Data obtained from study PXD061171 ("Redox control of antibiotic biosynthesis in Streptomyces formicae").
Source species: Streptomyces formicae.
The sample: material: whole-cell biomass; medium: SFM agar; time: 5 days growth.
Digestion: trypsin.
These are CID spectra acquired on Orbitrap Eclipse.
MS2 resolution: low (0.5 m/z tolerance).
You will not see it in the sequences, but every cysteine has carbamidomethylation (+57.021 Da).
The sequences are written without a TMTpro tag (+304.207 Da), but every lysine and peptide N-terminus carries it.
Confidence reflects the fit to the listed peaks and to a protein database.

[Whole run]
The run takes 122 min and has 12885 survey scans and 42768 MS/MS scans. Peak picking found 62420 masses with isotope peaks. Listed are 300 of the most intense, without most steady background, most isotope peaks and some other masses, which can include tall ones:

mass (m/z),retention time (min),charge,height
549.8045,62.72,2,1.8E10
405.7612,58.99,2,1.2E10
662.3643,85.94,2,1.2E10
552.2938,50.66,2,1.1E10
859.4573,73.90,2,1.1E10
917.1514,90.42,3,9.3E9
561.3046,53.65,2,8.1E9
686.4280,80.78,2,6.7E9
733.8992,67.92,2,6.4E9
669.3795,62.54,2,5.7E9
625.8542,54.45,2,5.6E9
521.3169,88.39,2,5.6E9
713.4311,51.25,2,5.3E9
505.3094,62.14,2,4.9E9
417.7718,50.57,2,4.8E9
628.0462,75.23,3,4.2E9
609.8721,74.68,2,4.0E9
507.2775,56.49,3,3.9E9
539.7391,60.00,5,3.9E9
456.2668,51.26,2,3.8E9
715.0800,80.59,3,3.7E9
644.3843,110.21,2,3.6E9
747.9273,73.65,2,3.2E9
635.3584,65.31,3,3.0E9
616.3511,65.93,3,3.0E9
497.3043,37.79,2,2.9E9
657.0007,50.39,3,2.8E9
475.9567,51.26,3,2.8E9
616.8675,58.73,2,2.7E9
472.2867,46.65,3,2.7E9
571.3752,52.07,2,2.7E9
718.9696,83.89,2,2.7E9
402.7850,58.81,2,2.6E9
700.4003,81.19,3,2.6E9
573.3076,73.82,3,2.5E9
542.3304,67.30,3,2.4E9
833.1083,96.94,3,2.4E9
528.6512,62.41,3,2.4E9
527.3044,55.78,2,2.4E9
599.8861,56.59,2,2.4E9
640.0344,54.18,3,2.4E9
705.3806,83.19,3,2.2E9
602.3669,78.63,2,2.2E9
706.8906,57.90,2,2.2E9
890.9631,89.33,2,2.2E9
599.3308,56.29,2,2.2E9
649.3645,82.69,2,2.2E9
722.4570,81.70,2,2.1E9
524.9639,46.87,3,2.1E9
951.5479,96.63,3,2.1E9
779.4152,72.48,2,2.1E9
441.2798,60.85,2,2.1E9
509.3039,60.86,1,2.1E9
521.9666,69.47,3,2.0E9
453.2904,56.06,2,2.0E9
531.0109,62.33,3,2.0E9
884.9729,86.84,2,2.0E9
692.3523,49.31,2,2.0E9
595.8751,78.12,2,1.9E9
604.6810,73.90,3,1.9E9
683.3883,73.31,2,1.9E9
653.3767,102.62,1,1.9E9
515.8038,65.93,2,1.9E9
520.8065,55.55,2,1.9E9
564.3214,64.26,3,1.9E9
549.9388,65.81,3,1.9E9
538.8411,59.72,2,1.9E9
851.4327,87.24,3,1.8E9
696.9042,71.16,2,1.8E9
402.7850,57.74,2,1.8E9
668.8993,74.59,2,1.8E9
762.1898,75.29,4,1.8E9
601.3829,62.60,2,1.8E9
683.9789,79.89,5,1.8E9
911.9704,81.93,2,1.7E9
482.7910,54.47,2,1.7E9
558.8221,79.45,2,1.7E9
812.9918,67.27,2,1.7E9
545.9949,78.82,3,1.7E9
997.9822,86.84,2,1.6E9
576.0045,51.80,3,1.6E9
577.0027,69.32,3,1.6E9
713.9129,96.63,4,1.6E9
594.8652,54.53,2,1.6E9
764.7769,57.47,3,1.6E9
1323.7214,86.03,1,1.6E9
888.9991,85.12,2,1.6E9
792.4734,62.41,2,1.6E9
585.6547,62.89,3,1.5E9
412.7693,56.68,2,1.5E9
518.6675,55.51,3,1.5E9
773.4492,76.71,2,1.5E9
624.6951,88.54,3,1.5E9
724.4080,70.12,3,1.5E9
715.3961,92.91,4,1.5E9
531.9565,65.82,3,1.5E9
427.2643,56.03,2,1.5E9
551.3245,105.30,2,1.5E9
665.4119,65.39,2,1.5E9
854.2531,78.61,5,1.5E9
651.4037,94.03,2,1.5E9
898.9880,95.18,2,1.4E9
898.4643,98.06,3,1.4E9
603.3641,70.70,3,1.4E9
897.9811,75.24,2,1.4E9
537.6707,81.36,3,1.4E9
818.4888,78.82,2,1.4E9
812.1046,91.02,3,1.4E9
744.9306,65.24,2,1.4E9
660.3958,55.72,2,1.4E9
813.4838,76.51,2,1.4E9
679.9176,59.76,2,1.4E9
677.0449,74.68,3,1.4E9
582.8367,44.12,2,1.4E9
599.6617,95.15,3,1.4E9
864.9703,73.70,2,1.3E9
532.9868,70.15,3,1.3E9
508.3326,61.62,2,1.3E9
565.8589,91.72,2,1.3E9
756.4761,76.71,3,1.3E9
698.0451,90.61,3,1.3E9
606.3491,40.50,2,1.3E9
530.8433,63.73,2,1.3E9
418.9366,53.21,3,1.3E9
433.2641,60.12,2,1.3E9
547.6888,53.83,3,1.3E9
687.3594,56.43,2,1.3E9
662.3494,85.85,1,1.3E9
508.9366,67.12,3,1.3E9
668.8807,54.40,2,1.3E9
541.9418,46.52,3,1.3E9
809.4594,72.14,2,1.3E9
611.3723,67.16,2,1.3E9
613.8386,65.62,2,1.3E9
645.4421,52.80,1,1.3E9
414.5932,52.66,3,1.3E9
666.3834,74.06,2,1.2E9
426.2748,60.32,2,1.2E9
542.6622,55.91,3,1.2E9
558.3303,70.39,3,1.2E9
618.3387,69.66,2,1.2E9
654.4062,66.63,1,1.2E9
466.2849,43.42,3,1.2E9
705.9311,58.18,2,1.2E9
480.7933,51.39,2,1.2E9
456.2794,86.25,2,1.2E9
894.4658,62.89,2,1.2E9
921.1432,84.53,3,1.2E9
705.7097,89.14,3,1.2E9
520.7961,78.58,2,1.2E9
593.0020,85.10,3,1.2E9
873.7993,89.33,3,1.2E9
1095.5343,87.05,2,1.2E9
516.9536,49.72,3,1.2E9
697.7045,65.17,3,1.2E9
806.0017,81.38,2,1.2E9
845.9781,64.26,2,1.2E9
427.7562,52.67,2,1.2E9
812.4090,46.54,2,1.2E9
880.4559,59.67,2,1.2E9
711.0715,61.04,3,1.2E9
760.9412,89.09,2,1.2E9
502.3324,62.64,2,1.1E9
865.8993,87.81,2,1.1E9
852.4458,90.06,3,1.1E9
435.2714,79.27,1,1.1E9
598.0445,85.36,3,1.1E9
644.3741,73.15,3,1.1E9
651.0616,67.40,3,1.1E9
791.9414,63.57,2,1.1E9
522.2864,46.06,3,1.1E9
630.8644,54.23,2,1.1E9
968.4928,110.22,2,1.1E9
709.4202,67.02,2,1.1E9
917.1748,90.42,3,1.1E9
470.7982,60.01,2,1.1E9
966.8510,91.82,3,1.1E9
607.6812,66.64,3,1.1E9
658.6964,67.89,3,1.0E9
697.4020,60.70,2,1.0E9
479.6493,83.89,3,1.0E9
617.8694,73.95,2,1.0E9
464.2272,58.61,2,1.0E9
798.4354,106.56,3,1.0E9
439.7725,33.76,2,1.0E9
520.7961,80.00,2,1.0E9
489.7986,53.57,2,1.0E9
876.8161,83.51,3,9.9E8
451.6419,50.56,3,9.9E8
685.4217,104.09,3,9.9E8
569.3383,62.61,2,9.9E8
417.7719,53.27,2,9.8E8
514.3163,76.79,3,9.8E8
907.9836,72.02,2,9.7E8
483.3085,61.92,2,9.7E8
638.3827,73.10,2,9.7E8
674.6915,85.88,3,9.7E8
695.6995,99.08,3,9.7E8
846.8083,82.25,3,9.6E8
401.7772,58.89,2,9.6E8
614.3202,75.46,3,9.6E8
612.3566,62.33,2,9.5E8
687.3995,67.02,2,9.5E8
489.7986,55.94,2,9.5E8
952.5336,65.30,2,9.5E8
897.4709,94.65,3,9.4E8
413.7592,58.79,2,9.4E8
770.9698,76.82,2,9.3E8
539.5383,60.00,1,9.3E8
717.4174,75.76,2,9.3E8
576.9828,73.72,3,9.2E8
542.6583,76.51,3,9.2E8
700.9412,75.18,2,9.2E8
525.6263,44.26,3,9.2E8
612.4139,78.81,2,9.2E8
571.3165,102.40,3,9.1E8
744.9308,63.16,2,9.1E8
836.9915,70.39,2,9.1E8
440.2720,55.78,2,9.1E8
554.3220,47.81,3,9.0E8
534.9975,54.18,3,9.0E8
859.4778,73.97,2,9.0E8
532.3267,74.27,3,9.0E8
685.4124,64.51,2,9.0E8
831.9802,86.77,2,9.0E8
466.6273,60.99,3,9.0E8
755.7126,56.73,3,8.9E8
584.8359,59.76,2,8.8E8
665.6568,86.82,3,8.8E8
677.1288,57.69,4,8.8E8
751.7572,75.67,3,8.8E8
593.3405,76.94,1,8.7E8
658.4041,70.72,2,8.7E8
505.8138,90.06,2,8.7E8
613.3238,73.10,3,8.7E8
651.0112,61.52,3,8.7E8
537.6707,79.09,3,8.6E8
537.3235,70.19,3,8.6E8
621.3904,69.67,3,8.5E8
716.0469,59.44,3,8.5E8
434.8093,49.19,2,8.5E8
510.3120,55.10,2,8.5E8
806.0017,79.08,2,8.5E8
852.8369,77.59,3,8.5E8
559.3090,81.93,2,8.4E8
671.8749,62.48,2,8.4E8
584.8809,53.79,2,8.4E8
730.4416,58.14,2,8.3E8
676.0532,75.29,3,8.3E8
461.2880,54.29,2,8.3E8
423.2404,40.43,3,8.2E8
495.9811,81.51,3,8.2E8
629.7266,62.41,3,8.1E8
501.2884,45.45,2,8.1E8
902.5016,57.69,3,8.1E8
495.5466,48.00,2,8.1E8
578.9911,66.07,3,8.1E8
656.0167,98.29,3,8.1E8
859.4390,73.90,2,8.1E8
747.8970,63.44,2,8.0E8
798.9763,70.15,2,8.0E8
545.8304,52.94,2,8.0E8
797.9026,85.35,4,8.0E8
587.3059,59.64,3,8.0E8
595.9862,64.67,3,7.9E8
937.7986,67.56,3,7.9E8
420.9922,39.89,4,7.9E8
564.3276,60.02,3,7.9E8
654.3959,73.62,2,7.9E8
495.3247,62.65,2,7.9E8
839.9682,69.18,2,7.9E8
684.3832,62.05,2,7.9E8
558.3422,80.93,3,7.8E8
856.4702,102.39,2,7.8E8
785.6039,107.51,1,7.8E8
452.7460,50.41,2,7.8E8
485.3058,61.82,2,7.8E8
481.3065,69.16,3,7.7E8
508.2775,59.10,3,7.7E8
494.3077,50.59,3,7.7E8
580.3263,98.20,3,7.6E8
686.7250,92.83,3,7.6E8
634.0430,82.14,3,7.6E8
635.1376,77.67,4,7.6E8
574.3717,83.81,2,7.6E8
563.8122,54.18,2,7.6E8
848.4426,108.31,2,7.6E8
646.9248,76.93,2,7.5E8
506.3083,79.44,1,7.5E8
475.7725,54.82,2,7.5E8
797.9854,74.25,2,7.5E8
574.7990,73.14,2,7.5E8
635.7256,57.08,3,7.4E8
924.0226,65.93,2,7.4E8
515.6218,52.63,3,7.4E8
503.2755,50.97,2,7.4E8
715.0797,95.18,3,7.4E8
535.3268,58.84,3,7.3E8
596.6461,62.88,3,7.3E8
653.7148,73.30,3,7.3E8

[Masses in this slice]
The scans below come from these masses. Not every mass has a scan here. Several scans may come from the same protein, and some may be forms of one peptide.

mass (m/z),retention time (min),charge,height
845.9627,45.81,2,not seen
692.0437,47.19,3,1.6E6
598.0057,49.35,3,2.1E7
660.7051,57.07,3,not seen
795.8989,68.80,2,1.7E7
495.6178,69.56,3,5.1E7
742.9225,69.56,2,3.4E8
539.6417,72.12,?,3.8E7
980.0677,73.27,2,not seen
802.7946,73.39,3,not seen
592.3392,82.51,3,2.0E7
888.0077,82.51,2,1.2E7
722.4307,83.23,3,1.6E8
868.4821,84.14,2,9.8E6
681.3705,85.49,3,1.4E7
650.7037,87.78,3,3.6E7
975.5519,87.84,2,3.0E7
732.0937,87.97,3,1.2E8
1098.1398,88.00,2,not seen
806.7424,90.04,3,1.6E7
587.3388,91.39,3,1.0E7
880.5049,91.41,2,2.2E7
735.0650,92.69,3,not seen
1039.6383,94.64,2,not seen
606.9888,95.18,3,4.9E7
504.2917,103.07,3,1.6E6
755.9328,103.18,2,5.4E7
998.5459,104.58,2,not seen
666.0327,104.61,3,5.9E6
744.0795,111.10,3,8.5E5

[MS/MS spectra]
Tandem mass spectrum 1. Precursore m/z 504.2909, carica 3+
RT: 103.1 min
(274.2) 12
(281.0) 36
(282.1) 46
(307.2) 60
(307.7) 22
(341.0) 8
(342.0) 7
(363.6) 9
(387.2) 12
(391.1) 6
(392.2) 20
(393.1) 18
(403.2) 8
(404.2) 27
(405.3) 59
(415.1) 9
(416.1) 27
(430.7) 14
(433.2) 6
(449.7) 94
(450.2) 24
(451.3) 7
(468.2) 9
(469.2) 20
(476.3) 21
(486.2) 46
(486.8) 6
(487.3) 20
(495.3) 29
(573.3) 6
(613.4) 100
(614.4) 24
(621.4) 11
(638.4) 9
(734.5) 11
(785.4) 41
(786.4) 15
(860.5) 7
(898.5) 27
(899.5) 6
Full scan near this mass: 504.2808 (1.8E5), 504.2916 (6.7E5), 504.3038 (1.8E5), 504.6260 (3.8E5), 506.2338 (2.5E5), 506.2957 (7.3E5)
Ions assigned:
* 403.2 = y3 +LDR
* 613.4 = y5 +PL
* 307.2 = y5(2+)
* 363.6 = y6(2+) +L
* 638.4 = b3 +FGE
* 785.4 = b4 +F
* 898.5 = b5 +L
* 449.7 = b5(2+)
* 614.4 = y5 13C
* 786.4 = b4 13C
* 899.5 = b5 13C
Interpretation: FGEFLPLLDR - fairly confident, 90%
Protein: Coenzyme F420-dependent N5,N10-methylene tetrahydromethanopterin reductase-related flavin-dependent oxidoreductase (KY5_3997, A0A291QC36)

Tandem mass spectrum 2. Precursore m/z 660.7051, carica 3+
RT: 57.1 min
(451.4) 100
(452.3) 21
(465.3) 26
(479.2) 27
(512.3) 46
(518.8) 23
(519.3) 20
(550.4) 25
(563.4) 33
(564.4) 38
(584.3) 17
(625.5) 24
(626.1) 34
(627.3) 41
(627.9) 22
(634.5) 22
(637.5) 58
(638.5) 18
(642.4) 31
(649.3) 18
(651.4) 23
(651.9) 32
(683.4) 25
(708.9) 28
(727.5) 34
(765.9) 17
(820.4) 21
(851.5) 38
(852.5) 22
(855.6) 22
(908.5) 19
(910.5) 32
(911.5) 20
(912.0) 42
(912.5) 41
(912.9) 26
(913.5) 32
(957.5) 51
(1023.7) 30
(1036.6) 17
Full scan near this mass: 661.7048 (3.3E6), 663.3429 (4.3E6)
Ions assigned:
* 451.4 = y1 +K
* 564.4 = y2 +L
* 727.5 = y3 +Y
* 855.6 = y4 +Q
* 1023.7 = y6 +PA
* 512.3 = y6(2+)
* 820.4 = b4
* 957.5 = b5 +H
* 563.4 = b7(2+) +PA
* 627.3 = b8(2+) +Q
* 708.9 = b9(2+) +Y
* 518.8 = b6-H2O(2+)
* 479.2 = b5(2+) or y9(3+)
* 452.3 = y1 13C
Interpretation: QICNHPAQYLK - confident, 99%
Protein: Helicase, SNF2/RAD54 family (KY5_0550, A0A291Q233)

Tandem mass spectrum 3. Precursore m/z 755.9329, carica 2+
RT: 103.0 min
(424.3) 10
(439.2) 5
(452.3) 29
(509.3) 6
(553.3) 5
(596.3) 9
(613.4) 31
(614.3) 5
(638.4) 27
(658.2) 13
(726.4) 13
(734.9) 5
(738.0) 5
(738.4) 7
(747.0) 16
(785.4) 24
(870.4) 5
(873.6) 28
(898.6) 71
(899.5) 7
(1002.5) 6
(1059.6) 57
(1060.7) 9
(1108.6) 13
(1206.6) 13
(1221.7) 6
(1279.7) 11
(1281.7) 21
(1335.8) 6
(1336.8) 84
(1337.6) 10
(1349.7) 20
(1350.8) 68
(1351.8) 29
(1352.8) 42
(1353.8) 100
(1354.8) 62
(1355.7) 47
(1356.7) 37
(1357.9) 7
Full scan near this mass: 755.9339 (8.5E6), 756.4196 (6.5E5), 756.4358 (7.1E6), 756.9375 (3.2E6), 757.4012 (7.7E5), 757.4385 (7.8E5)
Same neutral mass as scan 1, at another charge and at about the same time. Shared peaks include that scan's b3, b4, b5 and y5.
Ions assigned:
* 613.4 = y5
* 726.4 = y6 +L
* 873.6 = y7 +F
* 1002.5 = y8 +E
* 1059.6 = y9 +G
* 452.3 = b1 +F
* 509.3 = b2 +G
* 638.4 = b3 +E
* 785.4 = b4 +F
* 898.6 = b5 +L
* 1108.6 = b7 +PL
* 1221.7 = b8 +L
* 1336.8 = b9 +D
* 596.3 = y5-NH3
* 424.3 = a1
* 747.0 = precursor-H2O(2+)
* 614.3 = y5 13C
* 899.5 = b5 13C
* 1060.7 = y9 13C
* 1337.6 = b9 13C
Interpretation: FGEFLPLLDR - confident, 99%
Protein: Coenzyme F420-dependent N5,N10-methylene tetrahydromethanopterin reductase-related flavin-dependent oxidoreductase (KY5_3997, A0A291QC36)

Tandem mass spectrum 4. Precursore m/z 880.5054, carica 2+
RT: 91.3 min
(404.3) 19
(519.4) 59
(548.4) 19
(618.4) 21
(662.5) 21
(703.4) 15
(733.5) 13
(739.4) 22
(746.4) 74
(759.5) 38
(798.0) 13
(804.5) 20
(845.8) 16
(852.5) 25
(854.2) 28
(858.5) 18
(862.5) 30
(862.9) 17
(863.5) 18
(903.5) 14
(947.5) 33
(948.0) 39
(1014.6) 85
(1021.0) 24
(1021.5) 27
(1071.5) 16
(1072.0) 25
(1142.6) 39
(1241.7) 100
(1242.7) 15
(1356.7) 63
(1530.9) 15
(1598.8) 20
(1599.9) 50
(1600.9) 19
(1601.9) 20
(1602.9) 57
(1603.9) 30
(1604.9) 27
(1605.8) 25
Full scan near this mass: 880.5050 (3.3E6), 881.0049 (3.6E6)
Ions assigned:
* 759.5 = y6
* 1014.6 = y9 +PTG
* 1142.6 = y10 +Q
* 1241.7 = y11 +V
* 1356.7 = y12 +D
* 404.3 = b1 +V
* 519.4 = b2 +D
* 618.4 = b3 +V
* 746.4 = b4 +Q
* 1242.7 = y11 13C
Interpretation: VDVQPTGWLATLR - fairly confident, 90%
Protein: Helicase, SNF2/RAD54 family (KY5_0550, A0A291Q233)

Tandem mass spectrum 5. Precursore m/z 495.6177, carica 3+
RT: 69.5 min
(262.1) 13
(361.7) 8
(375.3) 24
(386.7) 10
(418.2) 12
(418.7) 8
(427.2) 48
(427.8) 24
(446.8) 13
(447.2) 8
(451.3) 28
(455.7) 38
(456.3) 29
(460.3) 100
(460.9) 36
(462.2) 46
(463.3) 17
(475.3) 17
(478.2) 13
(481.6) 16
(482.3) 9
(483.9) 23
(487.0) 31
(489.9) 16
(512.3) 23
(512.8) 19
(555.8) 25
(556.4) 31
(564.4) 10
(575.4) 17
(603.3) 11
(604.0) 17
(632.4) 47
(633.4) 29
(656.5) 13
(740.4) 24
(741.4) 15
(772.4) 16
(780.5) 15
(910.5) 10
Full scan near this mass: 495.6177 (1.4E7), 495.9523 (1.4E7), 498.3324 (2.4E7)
Ions assigned:
* 262.1 = y2 +SR
* 375.3 = y3 +I
* 462.2 = y4 +S
* 575.4 = y5 +L
* 632.4 = y6 +G
* 740.4 = b5
* 427.2 = b6(2+) +L
* 910.5 = b7 +G
* 455.7 = b7(2+)
* 512.3 = b8(2+) +L
* 555.8 = b9(2+) +S
* 564.4 = b3-H2O
* 418.2 = b6-H2O(2+)
* 446.8 = b7-H2O(2+)
* 603.3 = b10-H2O(2+)
* 489.9 = precursor-H2O(3+)
* 463.3 = y4 13C
* 741.4 = b5 13C
Interpretation: YGGTGLGLSISR - confident, 99%
Protein: Circadian input-output histidine kinase CikA (KY5_2675, A0A291Q895)

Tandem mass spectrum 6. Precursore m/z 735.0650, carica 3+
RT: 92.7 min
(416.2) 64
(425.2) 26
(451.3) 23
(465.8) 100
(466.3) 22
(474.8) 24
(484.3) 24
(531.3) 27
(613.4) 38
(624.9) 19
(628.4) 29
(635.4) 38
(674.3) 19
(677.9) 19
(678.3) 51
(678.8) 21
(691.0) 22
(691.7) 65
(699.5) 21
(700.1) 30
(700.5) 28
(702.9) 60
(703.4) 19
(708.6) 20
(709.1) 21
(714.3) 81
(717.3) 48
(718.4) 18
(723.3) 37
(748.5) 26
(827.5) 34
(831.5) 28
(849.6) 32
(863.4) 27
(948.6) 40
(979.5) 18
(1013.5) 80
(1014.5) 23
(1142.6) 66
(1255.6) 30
Ions assigned:
* 484.3 = y4
* 613.4 = y5 +E
* 714.3 = y6 +T
* 827.5 = y7 +L
* 1013.5 = y9 +GE
* 1142.6 = y10 +E
* 1255.6 = y11 +L
* 628.4 = y11(2+)
* 678.3 = y12(2+) +V
* 863.4 = y16(2+)
* 635.4 = b4
* 748.5 = b5 +L
* 849.6 = b6 +T
* 425.2 = b6(2+)
* 948.6 = b7 +V
* 474.8 = b7(2+)
* 979.5 = b16(2+)
* 466.3 = y4-H2O
* 831.5 = b6-H2O
* 451.3 = a2
* 1014.5 = y9 13C
Interpretation: SSGVLTVLEGELTEHTAR - confident, 99%
Protein: Cysteine dioxygenase (KY5_3200, A0A291Q9H8)

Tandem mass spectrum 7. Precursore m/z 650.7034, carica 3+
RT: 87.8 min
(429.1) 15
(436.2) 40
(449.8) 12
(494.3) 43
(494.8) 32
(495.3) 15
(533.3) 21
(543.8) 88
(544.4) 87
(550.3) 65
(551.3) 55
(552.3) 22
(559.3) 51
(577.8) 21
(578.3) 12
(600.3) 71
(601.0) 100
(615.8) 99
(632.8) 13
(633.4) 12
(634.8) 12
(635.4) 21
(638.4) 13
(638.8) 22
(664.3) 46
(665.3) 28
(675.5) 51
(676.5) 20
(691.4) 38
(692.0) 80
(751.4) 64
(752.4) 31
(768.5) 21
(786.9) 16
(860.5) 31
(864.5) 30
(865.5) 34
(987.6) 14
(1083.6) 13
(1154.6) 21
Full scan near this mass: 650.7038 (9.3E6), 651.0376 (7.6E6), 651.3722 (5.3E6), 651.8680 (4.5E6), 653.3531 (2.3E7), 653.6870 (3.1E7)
Ions assigned:
* 436.2 = y4
* 551.3 = y5 +D
* 664.3 = y6 +I
* 751.4 = y7 +S
* 864.5 = y8 +I
* 638.4 = y13(2+)
* 675.5 = b4
* 987.6 = b8
* 494.3 = b8(2+)
* 543.8 = b9(2+) +V
* 600.3 = b10(2+) +I
* 786.9 = b14(2+)
* 860.5 = b15(2+) +F
* 533.3 = y5-H2O
* 634.8 = b11-H2O(2+)
* 552.3 = y5 13C
* 676.5 = b4 13C
* 752.4 = y7 13C
Interpretation: VSIAPSGAVISIDGFGR - fairly confident, 90%
Protein: Alanine-rich protein (KY5_4511, A0A291QCV3)

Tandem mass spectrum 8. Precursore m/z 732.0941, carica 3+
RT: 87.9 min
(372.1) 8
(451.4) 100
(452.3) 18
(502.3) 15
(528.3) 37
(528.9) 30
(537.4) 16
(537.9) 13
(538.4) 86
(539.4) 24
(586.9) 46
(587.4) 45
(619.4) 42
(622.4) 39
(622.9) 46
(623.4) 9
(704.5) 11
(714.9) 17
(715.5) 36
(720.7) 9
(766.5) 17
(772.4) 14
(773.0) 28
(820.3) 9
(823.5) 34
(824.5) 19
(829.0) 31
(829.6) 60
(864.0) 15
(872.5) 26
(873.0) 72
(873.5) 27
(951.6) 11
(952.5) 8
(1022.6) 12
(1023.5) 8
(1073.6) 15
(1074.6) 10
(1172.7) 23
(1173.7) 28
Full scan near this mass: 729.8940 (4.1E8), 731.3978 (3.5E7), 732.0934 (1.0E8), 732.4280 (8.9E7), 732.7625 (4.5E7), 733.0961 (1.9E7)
Ions assigned:
* 451.4 = y1 +K
* 538.4 = y2 +S
* 766.5 = y4 +DL
* 823.5 = y5 +G
* 951.6 = y6 +Q
* 1022.6 = y7 +A
* 1073.6 = b8
* 537.4 = b8(2+)
* 1172.7 = b9 +V
* 586.9 = b9(2+)
* 622.4 = b10(2+) +A
* 714.9 = b12(2+) +QG
* 772.4 = b13(2+) +D
* 829.0 = b14(2+) +L
* 873.0 = b15(2+) +S
* 528.3 = b8-H2O(2+)
* 452.3 = y1 13C
* 539.4 = y2 13C
* 824.5 = y5 13C
* 952.5 = y6 13C
* 1023.5 = y7 13C
* 1074.6 = b8 13C
Interpretation: NIAQVATAVAQGDLSK - fairly confident, 90%
Protein: Circadian input-output histidine kinase CikA (KY5_2675, A0A291Q895)

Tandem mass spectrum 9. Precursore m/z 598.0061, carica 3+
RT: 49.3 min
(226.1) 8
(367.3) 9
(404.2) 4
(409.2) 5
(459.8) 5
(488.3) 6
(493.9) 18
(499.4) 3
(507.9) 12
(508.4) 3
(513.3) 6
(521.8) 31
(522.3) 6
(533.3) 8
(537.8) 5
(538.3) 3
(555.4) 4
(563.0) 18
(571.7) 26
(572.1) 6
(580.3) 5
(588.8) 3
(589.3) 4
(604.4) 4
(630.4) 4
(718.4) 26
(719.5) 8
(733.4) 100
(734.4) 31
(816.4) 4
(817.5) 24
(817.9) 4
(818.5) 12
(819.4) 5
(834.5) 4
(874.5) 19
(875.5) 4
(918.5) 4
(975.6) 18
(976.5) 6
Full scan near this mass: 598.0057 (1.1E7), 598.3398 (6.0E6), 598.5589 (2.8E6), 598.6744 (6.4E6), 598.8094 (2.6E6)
Ions assigned:
* 816.4 = b5
* 533.3 = y5 or b2
Interpretation: DIALVTTAVAQGDLT - tentative, 60%
Protein: Circadian input-output histidine kinase CikA (KY5_2675, A0A291Q895), if the peptide is right

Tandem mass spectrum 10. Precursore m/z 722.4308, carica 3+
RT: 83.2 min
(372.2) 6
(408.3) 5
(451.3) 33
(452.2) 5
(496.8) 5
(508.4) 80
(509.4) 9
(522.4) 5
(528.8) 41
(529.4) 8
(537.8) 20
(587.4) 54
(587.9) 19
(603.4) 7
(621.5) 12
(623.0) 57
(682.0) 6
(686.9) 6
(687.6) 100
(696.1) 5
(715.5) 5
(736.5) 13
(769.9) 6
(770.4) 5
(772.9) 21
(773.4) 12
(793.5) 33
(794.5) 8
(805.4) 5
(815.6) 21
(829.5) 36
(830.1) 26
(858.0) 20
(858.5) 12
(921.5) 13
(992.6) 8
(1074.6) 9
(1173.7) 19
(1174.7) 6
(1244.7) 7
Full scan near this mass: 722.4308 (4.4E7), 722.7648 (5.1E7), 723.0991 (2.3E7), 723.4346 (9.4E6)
Ions assigned:
* 451.3 = y1 +K
* 508.4 = y2 +G
* 621.5 = y3 +L
* 736.5 = y4 +D
* 793.5 = y5 +G
* 921.5 = y6 +Q
* 992.6 = y7 +A
* 496.8 = y7(2+)
* 815.6 = b5
* 408.3 = b5(2+)
* 1074.6 = b8 +STA
* 1173.7 = b9 +V
* 587.4 = b9(2+)
* 1244.7 = b10 +A
* 623.0 = b10(2+)
* 686.9 = b11(2+) +Q
* 715.5 = b12(2+) +G
* 772.9 = b13(2+) +D
* 829.5 = b14(2+) +L
* 858.0 = b15(2+) +G
* 528.8 = b8-H2O(2+)
* 452.2 = y1 13C
* 509.4 = y2 13C
* 794.5 = y5 13C
* 1174.7 = b9 13C
Interpretation: NIALVSTAVAQGDLGK - confident, 99%
Protein: Circadian input-output histidine kinase CikA (KY5_2675, A0A291Q895)

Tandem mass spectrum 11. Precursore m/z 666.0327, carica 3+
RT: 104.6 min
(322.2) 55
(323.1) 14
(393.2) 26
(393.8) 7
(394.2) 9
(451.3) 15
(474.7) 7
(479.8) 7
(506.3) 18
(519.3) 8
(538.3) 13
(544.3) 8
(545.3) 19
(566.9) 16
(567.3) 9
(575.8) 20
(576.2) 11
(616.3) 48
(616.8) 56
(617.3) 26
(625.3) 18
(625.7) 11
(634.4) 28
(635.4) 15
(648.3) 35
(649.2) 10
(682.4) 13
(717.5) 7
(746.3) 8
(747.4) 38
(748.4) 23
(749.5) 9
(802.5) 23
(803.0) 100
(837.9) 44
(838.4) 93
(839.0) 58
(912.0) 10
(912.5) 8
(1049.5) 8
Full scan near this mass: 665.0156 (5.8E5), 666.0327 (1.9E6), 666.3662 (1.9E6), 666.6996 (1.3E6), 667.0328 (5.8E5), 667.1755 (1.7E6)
Ions assigned:
* 322.2 = y2 +FR
* 393.2 = y3 +A
* 506.3 = y4 +L
* 634.4 = y5 +Q
* 747.4 = y6 +L
* 717.5 = b4
* 474.7 = b6(2+) +CA
* 575.8 = b8(2+) +DS
* 625.3 = b9(2+) +V
* 746.3 = b11(2+) +LQ
* 802.5 = b12(2+) +L
* 838.4 = b13(2+) +A
* 566.9 = b8-H2O(2+)
* 616.3 = y5-H2O or b9-H2O(2+)
* 635.4 = y5 13C
* 748.4 = y6 13C
Interpretation: VALECADSVLQLAFR - fairly confident, 90%
Protein: Transcriptional regulator, TetR family (KY5_6052, A0A291QGY1)

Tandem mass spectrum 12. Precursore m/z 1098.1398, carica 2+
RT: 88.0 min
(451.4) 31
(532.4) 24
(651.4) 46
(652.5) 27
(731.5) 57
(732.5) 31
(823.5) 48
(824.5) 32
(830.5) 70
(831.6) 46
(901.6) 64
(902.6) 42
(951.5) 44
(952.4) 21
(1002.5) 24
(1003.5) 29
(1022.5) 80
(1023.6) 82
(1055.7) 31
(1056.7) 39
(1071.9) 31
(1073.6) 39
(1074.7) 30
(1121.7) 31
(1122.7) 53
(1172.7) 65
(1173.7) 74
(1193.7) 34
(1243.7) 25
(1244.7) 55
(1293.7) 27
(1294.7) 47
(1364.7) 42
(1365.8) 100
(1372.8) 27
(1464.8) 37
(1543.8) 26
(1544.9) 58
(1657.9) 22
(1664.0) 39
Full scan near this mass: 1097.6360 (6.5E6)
Ions assigned:
* 451.4 = y1 +K
* 651.4 = y3 +LS
* 823.5 = y5 +GD
* 951.5 = y6 +Q
* 1022.5 = y7 +A
* 1121.7 = y8 +V
* 1293.7 = y10 +TA
* 1364.7 = y11 +A
* 532.4 = b2 +NI
* 731.5 = b4 +AQ
* 830.5 = b5 +V
* 901.6 = b6 +A
* 1002.5 = b7 +T
* 1073.6 = b8 +A
* 1172.7 = b9 +V
* 1243.7 = b10 +A
* 1543.8 = b13 +QGD
* 732.5 = b4 13C
* 824.5 = y5 13C
* 831.6 = b5 13C
* 902.6 = b6 13C
* 952.4 = y6 13C
* 1074.7 = b8 13C
Interpretation: NIAQVATAVAQGDLSK isolated at M+1 - tentative, 50%; or NIAQVATAVAQ(deam)GDLSK - tentative, 45%
The 1 Da shift has two readings: isotope or deamidation.
Protein: Circadian input-output histidine kinase CikA (KY5_2675, A0A291Q895)

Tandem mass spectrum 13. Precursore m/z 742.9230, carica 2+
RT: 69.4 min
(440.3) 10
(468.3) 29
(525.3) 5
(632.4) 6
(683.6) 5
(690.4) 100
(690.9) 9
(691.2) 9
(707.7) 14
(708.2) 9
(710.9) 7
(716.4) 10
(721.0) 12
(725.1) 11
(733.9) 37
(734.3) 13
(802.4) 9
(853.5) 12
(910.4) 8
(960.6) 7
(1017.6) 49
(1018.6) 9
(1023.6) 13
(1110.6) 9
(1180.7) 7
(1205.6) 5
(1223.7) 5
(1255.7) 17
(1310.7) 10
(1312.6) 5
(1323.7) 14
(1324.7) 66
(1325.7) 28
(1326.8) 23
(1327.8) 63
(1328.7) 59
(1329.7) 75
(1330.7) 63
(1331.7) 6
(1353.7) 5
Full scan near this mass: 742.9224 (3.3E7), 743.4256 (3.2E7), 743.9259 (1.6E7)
Ions assigned:
* 632.4 = y6
* 802.4 = y8 +GL
* 960.6 = y10 +GT
* 1017.6 = y11 +G
* 468.3 = b1 +Y
* 525.3 = b2 +G
* 683.6 = b4 +GT
* 853.5 = b6 +GL
* 910.4 = b7 +G
* 1023.6 = b8 +L
* 1110.6 = b9 +S
* 1223.7 = b10 +I
* 1310.7 = b11 +S
* 1205.6 = b10-H2O
* 440.3 = a1
* 733.9 = precursor-H2O(2+)
* 1018.6 = y11 13C
Interpretation: YGGTGLGLSISR - confident, 99%
Protein: Circadian input-output histidine kinase CikA (KY5_2675, A0A291Q895)

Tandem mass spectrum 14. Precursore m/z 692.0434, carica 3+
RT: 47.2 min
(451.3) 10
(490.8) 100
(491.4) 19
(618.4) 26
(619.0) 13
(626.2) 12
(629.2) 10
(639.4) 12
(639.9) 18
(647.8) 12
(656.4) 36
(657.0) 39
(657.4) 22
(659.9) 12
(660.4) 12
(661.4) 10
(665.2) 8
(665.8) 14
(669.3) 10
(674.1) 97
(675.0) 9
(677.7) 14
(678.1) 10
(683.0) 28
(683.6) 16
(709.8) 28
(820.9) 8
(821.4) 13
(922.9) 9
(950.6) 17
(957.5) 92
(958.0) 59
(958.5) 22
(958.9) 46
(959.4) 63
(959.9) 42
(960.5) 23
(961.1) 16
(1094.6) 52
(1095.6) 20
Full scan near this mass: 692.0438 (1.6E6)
Ions assigned:
* 451.3 = y1 +K
* 647.8 = y9(2+)
* 821.4 = y12(2+) +AFQ
* 1094.6 = b7
* 677.7 = b10(2+) +GTT
Interpretation: EAFQQADGTTNRK - leaning, 65%
Protein: Circadian input-output histidine kinase CikA (KY5_2675, A0A291Q895), if the peptide is right

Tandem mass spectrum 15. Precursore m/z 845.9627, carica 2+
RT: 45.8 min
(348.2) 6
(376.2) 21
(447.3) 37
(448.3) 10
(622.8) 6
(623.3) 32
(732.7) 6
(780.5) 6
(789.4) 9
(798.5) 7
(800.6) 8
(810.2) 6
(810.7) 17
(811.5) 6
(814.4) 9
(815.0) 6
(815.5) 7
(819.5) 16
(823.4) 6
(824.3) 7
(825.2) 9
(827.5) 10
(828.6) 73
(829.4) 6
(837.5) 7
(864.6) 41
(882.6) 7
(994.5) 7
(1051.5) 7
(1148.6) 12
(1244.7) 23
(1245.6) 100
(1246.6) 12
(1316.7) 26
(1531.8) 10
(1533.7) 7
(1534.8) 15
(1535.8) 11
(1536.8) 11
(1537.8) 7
Ions assigned:
* 1244.7 = y14
* 622.8 = y14(2+)
* 376.2 = b1 +A
* 447.3 = b2 +A
* 348.2 = a1
* 864.6 = a7
* 448.3 = b2 13C
Interpretation: AAPPGPPGGPTASPGR - tentative, 40%
Protein: Circadian input-output histidine kinase CikA (KY5_2675, A0A291Q895), if the peptide is right

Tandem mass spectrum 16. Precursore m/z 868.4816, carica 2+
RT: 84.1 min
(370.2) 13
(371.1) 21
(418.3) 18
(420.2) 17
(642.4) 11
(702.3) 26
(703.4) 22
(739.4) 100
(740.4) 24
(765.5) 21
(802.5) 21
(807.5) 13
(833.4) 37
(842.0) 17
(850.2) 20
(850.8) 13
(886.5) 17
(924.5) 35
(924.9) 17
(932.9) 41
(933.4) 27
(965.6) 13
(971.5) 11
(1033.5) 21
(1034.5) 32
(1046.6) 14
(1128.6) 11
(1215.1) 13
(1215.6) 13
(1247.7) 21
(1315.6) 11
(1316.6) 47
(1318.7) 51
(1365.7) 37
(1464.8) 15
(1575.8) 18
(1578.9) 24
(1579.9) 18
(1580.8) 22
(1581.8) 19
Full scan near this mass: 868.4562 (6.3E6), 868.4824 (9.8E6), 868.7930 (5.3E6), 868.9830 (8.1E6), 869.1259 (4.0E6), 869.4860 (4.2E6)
Ions assigned:
* 371.1 = y3 +VPR
* 971.5 = y9
* 1247.7 = y11 +FE
* 1318.7 = y12 +A
* 418.3 = b1 +L
* 765.5 = b4 +AFE
* 965.6 = b6 +VT
* 1365.7 = b10
* 1464.8 = b11 +V
* 1046.6 = b7-H2O
Interpretation: LAFEVTVGEDVPR - confident, 99%
Protein: Circadian input-output histidine kinase CikA (KY5_2675, A0A291Q895)

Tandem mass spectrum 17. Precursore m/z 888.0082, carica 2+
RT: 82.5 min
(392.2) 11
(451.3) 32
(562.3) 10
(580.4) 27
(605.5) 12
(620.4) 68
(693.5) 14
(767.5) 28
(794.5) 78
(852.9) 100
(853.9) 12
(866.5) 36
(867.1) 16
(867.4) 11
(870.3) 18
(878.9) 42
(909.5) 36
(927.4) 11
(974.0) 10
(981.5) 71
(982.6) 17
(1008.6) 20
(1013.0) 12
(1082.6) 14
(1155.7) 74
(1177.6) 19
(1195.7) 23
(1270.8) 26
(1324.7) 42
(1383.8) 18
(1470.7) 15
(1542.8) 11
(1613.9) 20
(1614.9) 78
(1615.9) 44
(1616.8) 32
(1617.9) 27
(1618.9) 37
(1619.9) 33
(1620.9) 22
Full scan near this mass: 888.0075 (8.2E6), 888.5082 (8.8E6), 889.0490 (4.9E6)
Ions assigned:
* 451.3 = y1 +K
* 580.4 = y2 +E
* 693.5 = y3 +I
* 794.5 = y4 +T
* 909.5 = y5 +D
* 1008.6 = y6 +V
* 1155.7 = y7 +F
* 1270.8 = y8 +D
* 1383.8 = y9 +I
* 392.2 = b1 +S
* 620.4 = b3 +ID
* 767.5 = b4 +F
* 866.5 = b5 +V
* 981.5 = b6 +D
* 1082.6 = b7 +T
* 1195.7 = b8 +I
* 1324.7 = b9 +E
* 562.3 = y2-H2O
* 1177.6 = b8-H2O
* 878.9 = precursor-H2O(2+)
* 982.6 = b6 13C
Interpretation: SIDFVDTIEK - confident, 99%
Protein: Putative iron binding protein from the HesB_IscA_SufA family (KY5_2146c, A0A291Q6U9)

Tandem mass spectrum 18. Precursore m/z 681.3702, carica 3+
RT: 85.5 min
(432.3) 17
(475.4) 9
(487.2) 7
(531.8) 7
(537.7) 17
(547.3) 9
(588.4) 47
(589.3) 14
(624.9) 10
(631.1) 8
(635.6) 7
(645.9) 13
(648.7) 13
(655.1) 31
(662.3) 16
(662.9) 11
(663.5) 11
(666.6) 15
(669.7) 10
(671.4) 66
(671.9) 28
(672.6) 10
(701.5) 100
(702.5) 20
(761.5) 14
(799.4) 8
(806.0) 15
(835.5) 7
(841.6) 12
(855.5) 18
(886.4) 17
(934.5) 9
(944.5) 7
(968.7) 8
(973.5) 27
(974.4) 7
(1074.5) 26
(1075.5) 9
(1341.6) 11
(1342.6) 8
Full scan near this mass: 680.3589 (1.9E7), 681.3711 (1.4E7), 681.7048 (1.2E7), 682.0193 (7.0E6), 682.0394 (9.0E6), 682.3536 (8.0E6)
Ions assigned:
* 432.3 = y3 +AWR
* 547.3 = y4 +D
* 799.4 = y6 +DH
* 886.4 = y7 +S
* 973.5 = y8 +S
* 487.2 = y8(2+)
* 1074.5 = y9 +T
* 537.7 = y9(2+)
* 1341.6 = y12 +PGL
* 671.4 = y12(2+)
* 475.4 = b2 +GL
* 588.4 = b3 +L
* 701.5 = b4 +L
* 855.5 = b6 +PG
* 968.7 = b7 +L
* 806.0 = b13(2+)
* 934.5 = b15(2+) +AW
* 662.3 = y12-H2O(2+)
* 589.3 = b3 13C
* 702.5 = b4 13C
* 974.4 = y8 13C
* 1075.5 = y9 13C
* 1342.6 = y12 13C
Interpretation: GLLLPGLTSSDHDAWR - confident, 99%
Protein: Helicase, SNF2/RAD54 family (KY5_0550, A0A291Q233)

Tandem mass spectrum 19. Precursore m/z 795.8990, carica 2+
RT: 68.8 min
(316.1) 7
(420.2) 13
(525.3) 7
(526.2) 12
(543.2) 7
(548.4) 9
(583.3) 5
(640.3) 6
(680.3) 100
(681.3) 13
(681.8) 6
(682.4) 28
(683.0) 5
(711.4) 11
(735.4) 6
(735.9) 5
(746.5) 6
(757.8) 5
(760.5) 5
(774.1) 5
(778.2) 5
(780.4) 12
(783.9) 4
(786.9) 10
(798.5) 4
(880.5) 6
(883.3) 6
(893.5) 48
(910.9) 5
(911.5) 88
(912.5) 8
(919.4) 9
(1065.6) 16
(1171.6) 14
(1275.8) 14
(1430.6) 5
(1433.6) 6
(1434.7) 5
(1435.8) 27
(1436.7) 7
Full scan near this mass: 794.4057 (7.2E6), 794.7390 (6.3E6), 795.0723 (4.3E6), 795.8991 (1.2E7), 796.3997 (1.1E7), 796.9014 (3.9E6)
Ions assigned:
* 316.1 = y2 +CH
* 526.2 = y4 +PL
* 583.3 = y5 +G
* 680.3 = y6 +P
* 880.5 = y8 +SL
* 1171.6 = y11 +GYA
* 420.2 = b1 +D
* 640.3 = b3 +GY
* 711.4 = b4 +A
* 798.5 = b5 +S
* 911.5 = b6 +L
* 1065.6 = b8 +PG
* 1275.8 = b10 +PL
* 1435.8 = b11 +C
* 780.4 = b5-H2O
* 893.5 = b6-H2O
* 786.9 = precursor-H2O(2+)
* 681.3 = y6 13C
* 912.5 = b6 13C
* 1436.7 = b11 13C
Interpretation: DGYASLPGPLCH - confident, 99%
Protein: N-acetylmuramoyl-L-alanine amidase domain-containing protein (KY5_5376c, A0A291QFY1)

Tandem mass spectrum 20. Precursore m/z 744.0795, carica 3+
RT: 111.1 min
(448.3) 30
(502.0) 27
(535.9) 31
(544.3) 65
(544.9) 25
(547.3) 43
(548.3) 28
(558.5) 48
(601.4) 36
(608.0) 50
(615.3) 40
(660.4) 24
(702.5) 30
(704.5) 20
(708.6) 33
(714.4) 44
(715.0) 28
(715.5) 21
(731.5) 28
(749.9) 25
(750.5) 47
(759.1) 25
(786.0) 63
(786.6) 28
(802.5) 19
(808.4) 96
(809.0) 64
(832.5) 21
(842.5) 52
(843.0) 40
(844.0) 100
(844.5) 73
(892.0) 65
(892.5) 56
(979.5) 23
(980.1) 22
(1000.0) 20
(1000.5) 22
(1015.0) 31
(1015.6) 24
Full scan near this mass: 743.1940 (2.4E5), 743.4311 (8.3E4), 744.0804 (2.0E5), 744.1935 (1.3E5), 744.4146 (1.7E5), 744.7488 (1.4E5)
Ions assigned:
* 544.3 = y6
* 615.3 = y7 +A
* 714.4 = y8 +V
* 702.5 = b10(2+)
* 759.1 = b11(2+) +L
* 808.4 = b12(2+) +V
* 844.0 = b13(2+) +A
* 892.5 = b14(2+) +P
* 749.9 = b11-H2O(2+)
Interpretation: VNEINTLLDSLVAPAANAT - tentative, 60%
Protein: Circadian input-output histidine kinase CikA (KY5_2675, A0A291Q895), if the peptide is right

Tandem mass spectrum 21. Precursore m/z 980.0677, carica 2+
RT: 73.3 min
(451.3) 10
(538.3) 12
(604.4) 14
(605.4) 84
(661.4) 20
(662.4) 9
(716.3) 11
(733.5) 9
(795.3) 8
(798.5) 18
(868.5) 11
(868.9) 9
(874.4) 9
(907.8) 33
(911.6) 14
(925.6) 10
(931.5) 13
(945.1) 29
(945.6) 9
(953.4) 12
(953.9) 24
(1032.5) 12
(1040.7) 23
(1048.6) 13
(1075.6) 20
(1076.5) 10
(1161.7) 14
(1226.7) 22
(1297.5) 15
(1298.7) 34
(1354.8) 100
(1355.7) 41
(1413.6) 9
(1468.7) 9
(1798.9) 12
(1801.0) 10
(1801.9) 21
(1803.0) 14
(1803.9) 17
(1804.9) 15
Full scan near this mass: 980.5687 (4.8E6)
Ions assigned:
* 451.3 = y1 +K
* 605.4 = y3 +PG
* 733.5 = y4 +Q
* 1048.6 = y6 +EW
* 1161.7 = y7 +L
* 1298.7 = y8 +H
* 1355.7 = y9 +G
* 1468.7 = y10 +I
* 604.4 = b3 +SVI
* 661.4 = b4 +G
* 798.5 = b5 +H
* 911.6 = b6 +L
* 1040.7 = b7 +E
* 1226.7 = b8 +W
* 1354.8 = b9 +Q
* 716.3 = y4-NH3
* 662.4 = b4 13C
Interpretation: SVIGHLEWQPGK - confident, 99%
Protein: N-acetylmuramoyl-L-alanine amidase domain-containing protein (KY5_5376c, A0A291QFY1)

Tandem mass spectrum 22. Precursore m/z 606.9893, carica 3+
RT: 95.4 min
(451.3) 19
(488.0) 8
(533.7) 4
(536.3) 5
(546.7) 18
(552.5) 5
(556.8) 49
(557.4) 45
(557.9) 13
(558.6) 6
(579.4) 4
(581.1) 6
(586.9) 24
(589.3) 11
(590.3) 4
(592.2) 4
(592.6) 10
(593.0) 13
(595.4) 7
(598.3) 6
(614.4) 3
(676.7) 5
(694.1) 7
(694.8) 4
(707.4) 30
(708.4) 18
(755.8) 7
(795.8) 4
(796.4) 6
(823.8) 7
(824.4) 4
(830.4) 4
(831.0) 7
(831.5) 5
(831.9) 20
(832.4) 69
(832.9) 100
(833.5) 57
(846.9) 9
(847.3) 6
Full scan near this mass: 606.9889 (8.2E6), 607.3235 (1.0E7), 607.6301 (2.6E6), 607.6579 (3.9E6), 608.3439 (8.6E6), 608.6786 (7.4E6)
Ions assigned: none made
Interpretation: not identified

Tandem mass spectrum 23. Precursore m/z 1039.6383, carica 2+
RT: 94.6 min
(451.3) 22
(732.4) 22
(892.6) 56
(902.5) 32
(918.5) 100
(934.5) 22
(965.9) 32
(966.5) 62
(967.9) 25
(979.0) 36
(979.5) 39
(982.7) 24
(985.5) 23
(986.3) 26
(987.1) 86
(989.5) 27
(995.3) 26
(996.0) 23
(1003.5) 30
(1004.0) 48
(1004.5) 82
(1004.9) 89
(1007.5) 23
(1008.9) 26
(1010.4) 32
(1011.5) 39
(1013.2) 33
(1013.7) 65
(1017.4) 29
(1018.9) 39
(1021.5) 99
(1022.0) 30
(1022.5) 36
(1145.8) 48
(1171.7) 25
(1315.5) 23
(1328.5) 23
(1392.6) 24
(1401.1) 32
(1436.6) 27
Ions assigned: none made
Interpretation: no reliable match

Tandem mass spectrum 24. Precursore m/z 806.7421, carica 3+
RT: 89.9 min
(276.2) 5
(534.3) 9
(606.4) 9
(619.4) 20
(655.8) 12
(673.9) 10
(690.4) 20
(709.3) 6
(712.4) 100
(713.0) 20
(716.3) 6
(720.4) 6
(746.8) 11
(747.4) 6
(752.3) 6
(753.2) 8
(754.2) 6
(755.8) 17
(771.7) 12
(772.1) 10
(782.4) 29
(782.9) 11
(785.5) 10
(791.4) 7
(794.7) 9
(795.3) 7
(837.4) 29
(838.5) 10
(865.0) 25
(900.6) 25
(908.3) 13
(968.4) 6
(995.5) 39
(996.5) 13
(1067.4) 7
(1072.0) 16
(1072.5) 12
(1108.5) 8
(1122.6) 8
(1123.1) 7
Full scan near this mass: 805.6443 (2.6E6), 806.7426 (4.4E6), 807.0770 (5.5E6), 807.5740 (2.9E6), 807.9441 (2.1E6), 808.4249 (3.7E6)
Ions assigned:
* 276.2 = y2 +TR
* 619.4 = y5 +DEV
* 690.4 = y6 +A
* 837.4 = y7 +F
* 908.3 = y8 +A
* 995.5 = y9 +S
* 1108.5 = y10 +L
* 606.4 = b3 +STI
* 720.4 = b4 +N
* 968.4 = b6 +TM(ox)
* 534.3 = b7(2+) +V
* 655.8 = b9(2+) +DQ
* 712.4 = b10(2+) +L
* 755.8 = b11(2+) +S
* 791.4 = b12(2+) +A
* 865.0 = b13(2+) +F
* 900.6 = b14(2+) +A
* 1072.0 = b17(2+) +DEV
* 1122.6 = b18(2+) +T
* 746.8 = b11-H2O(2+)
* 782.4 = b12-H2O(2+)
* 838.5 = y7 13C
* 996.5 = y9 13C
Interpretation: STINTM(ox)VDQLSAFADEVTR - confident, 99%
Protein: Circadian input-output histidine kinase CikA (KY5_2675, A0A291Q895)

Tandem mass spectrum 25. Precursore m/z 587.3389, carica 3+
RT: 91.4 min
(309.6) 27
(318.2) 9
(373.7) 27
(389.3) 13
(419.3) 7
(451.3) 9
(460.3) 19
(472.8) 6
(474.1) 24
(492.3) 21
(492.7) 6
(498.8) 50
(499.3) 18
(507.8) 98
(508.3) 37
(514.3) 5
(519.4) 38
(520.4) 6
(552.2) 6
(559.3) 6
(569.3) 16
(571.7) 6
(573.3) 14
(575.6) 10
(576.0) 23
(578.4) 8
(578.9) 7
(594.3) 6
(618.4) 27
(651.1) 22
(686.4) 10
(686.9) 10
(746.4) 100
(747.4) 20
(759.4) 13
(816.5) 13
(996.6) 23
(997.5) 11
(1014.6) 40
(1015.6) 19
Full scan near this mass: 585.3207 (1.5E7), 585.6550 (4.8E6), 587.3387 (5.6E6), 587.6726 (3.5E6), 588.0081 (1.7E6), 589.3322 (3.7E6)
Same neutral mass as scan 4, in a different charge state and at about the same time. The peaks in common include that scan's b2, b3, b4, y6 and y9.
Ions assigned:
* 389.3 = y3 +TLR
* 460.3 = y4 +A
* 573.3 = y5 +L
* 759.4 = y6 +W
* 816.5 = y7 +G
* 1014.6 = y9 +PT
* 507.8 = y9(2+)
* 571.7 = y10(2+) +Q
* 519.4 = b2 +VD
* 618.4 = b3 +V
* 746.4 = b4 +Q
* 373.7 = b4(2+)
* 472.8 = b6(2+) +PT
* 594.3 = b8(2+) +GW
* 651.1 = b9(2+) +L
* 686.4 = b10(2+) +A
* 996.6 = y9-H2O
* 498.8 = y9-H2O(2+)
* 492.3 = b7-H2O(2+)
* 520.4 = b2 13C
* 747.4 = b4 13C
* 997.5 = y9-H2O 13C
* 1015.6 = y9 13C
Interpretation: VDVQPTGWLATLR - confident, 99%
Protein: Helicase, SNF2/RAD54 family (KY5_0550, A0A291Q233)

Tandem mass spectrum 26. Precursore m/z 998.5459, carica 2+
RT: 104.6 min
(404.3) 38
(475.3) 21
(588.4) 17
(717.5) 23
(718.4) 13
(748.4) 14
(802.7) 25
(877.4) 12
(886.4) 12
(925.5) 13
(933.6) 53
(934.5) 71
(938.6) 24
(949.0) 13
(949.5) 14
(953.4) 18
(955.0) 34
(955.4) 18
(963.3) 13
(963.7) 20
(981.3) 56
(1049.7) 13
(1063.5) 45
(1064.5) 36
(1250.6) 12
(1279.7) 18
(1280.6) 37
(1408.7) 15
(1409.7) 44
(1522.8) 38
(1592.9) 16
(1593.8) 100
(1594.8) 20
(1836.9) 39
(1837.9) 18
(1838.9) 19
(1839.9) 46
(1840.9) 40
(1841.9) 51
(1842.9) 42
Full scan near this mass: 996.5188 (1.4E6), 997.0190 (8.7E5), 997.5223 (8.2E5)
Ions assigned:
* 933.6 = y8
* 1279.7 = y11 +CAD
* 1408.7 = y12 +E
* 1592.9 = y14 +AL
* 404.3 = b1 +V
* 475.3 = b2 +A
* 588.4 = b3 +L
* 717.5 = b4 +E
* 877.4 = b5 +C
* 1063.5 = b7 +AD
* 718.4 = b4 13C
* 1064.5 = b7 13C
Interpretation: VALECADSVLQLAFR - confident, 99%
Protein: Transcriptional regulator, TetR family (KY5_6052, A0A291QGY1)

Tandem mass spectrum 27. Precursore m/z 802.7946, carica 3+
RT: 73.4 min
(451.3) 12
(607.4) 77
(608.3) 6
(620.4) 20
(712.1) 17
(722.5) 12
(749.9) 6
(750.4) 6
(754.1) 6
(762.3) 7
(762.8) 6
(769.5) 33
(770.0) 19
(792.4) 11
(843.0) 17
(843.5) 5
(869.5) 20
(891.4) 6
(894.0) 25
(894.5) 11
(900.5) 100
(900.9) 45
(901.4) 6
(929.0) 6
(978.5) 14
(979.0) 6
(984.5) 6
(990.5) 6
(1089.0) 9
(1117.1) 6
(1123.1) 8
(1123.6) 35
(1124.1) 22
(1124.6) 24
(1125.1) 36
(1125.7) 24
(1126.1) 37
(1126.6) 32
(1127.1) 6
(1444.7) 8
Ions assigned:
* 451.3 = y1 +K
* 607.4 = y3 +GV
* 722.5 = y4 +D
* 869.5 = y5 +F
* 984.5 = y6 +D
* 894.0 = y11(2+)
* 620.4 = b3 +SLD
* 792.4 = b5 +GD
* 891.4 = b6 +V
* 990.5 = b7 +V
* 712.1 = b8(2+) +K
* 769.5 = b9(2+) +D
* 843.0 = b10(2+) +F
* 900.5 = b11(2+) +D
* 929.0 = b12(2+) +G
* 978.5 = b13(2+) +V
* 608.3 = y3 13C
Interpretation: SLDGDVVKDFDGVK - confident, 99%
Protein: Putative iron binding protein from the HesB_IscA_SufA family (KY5_2146c, A0A291Q6U9)

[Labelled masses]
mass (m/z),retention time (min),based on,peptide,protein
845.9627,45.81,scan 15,AAPPGPPGGPTASPGR (only a guess),"Circadian input-output histidine kinase CikA (A0A291Q895), if the peptide is right"
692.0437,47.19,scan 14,EAFQQADGTTNRK (uncertain),"Circadian input-output histidine kinase CikA (A0A291Q895), if the peptide is right"
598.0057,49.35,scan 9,DIALVTTAVAQGDLT (uncertain),"Circadian input-output histidine kinase CikA (A0A291Q895), if the peptide is right"
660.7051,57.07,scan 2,QICNHPAQYLK,"Helicase, SNF2/RAD54 family (A0A291Q233)"
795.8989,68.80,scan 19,DGYASLPGPLCH,N-acetylmuramoyl-L-alanine amidase domain-containing protein (A0A291QFY1)
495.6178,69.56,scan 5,YGGTGLGLSISR,Circadian input-output histidine kinase CikA (A0A291Q895)
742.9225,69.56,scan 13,YGGTGLGLSISR,Circadian input-output histidine kinase CikA (A0A291Q895)
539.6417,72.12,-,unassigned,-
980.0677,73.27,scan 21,SVIGHLEWQPGK,N-acetylmuramoyl-L-alanine amidase domain-containing protein (A0A291QFY1)
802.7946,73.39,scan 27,SLDGDVVKDFDGVK,Putative iron binding protein from the HesB_IscA_SufA family (A0A291Q6U9)
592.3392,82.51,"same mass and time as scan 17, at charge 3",SIDFVDTIEK,Putative iron binding protein from the HesB_IscA_SufA family (A0A291Q6U9)
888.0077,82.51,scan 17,SIDFVDTIEK,Putative iron binding protein from the HesB_IscA_SufA family (A0A291Q6U9)
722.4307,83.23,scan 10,NIALVSTAVAQGDLGK,Circadian input-output histidine kinase CikA (A0A291Q895)
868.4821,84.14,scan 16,LAFEVTVGEDVPR,Circadian input-output histidine kinase CikA (A0A291Q895)
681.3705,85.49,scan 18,GLLLPGLTSSDHDAWR,"Helicase, SNF2/RAD54 family (A0A291Q233)"
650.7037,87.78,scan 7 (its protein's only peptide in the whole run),VSIAPSGAVISIDGFGR,Alanine-rich protein (A0A291QCV3) (rests on one peptide)
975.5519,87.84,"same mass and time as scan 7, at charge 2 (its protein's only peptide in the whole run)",VSIAPSGAVISIDGFGR,Alanine-rich protein (A0A291QCV3) (rests on one peptide)
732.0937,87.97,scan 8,NIAQVATAVAQGDLSK,Circadian input-output histidine kinase CikA (A0A291Q895)
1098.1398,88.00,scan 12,NIAQVATAVAQGDLSK isolated at M+1 (uncertain),Circadian input-output histidine kinase CikA (A0A291Q895)
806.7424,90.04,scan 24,STINTM(ox)VDQLSAFADEVTR,Circadian input-output histidine kinase CikA (A0A291Q895)
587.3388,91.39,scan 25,VDVQPTGWLATLR,"Helicase, SNF2/RAD54 family (A0A291Q233)"
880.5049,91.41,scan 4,VDVQPTGWLATLR,"Helicase, SNF2/RAD54 family (A0A291Q233)"
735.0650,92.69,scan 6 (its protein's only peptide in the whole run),SSGVLTVLEGELTEHTAR,Cysteine dioxygenase (A0A291Q9H8) (rests on one peptide)
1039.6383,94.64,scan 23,unassigned,-
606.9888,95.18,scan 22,unassigned,-
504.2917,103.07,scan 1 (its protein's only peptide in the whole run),FGEFLPLLDR,"Coenzyme F420-dependent N5,N10-methylene tetrahydromethanopterin reductase-related flavin-dependent oxidoreductase (A0A291QC36) (rests on one peptide)"
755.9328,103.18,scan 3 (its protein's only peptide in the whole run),FGEFLPLLDR,"Coenzyme F420-dependent N5,N10-methylene tetrahydromethanopterin reductase-related flavin-dependent oxidoreductase (A0A291QC36) (rests on one peptide)"
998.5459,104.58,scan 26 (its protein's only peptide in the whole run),VALECADSVLQLAFR,"Transcriptional regulator, TetR family (A0A291QGY1) (rests on one peptide)"
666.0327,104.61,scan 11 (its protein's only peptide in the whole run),VALECADSVLQLAFR,"Transcriptional regulator, TetR family (A0A291QGY1) (rests on one peptide)"
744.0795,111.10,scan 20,VNEINTLLDSLVAPAANAT (uncertain),"Circadian input-output histidine kinase CikA (A0A291Q895), if the peptide is right"

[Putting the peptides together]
- Scans 2, 4, 18 and 25: 3 peptides of Helicase, SNF2/RAD54 family (KY5_0550, A0A291Q233). These scans cover residues 119-134, 461-473 and 767-777 of its 961 residues.
- Scans 5, 8, 10, 12, 13, 16 and 24: 5 peptides of Circadian input-output histidine kinase CikA (KY5_2675, A0A291Q895). These scans cover residues 431-446, 461-479, 615-630, 1073-1085 and 1171-1182 of its 1427 residues. Scans 9, 14, 15 and 20 may belong here too.
- Scans 17 and 27: 2 peptides of Putative iron binding protein from the HesB_IscA_SufA family (KY5_2146c, A0A291Q6U9). These scans cover residues 60-73 and 88-97 of its 118 residues.
- Scans 19 and 21: 2 peptides of N-acetylmuramoyl-L-alanine amidase domain-containing protein (KY5_5376c, A0A291QFY1). These scans cover residues 63-74 and 165-176 of its 196 residues.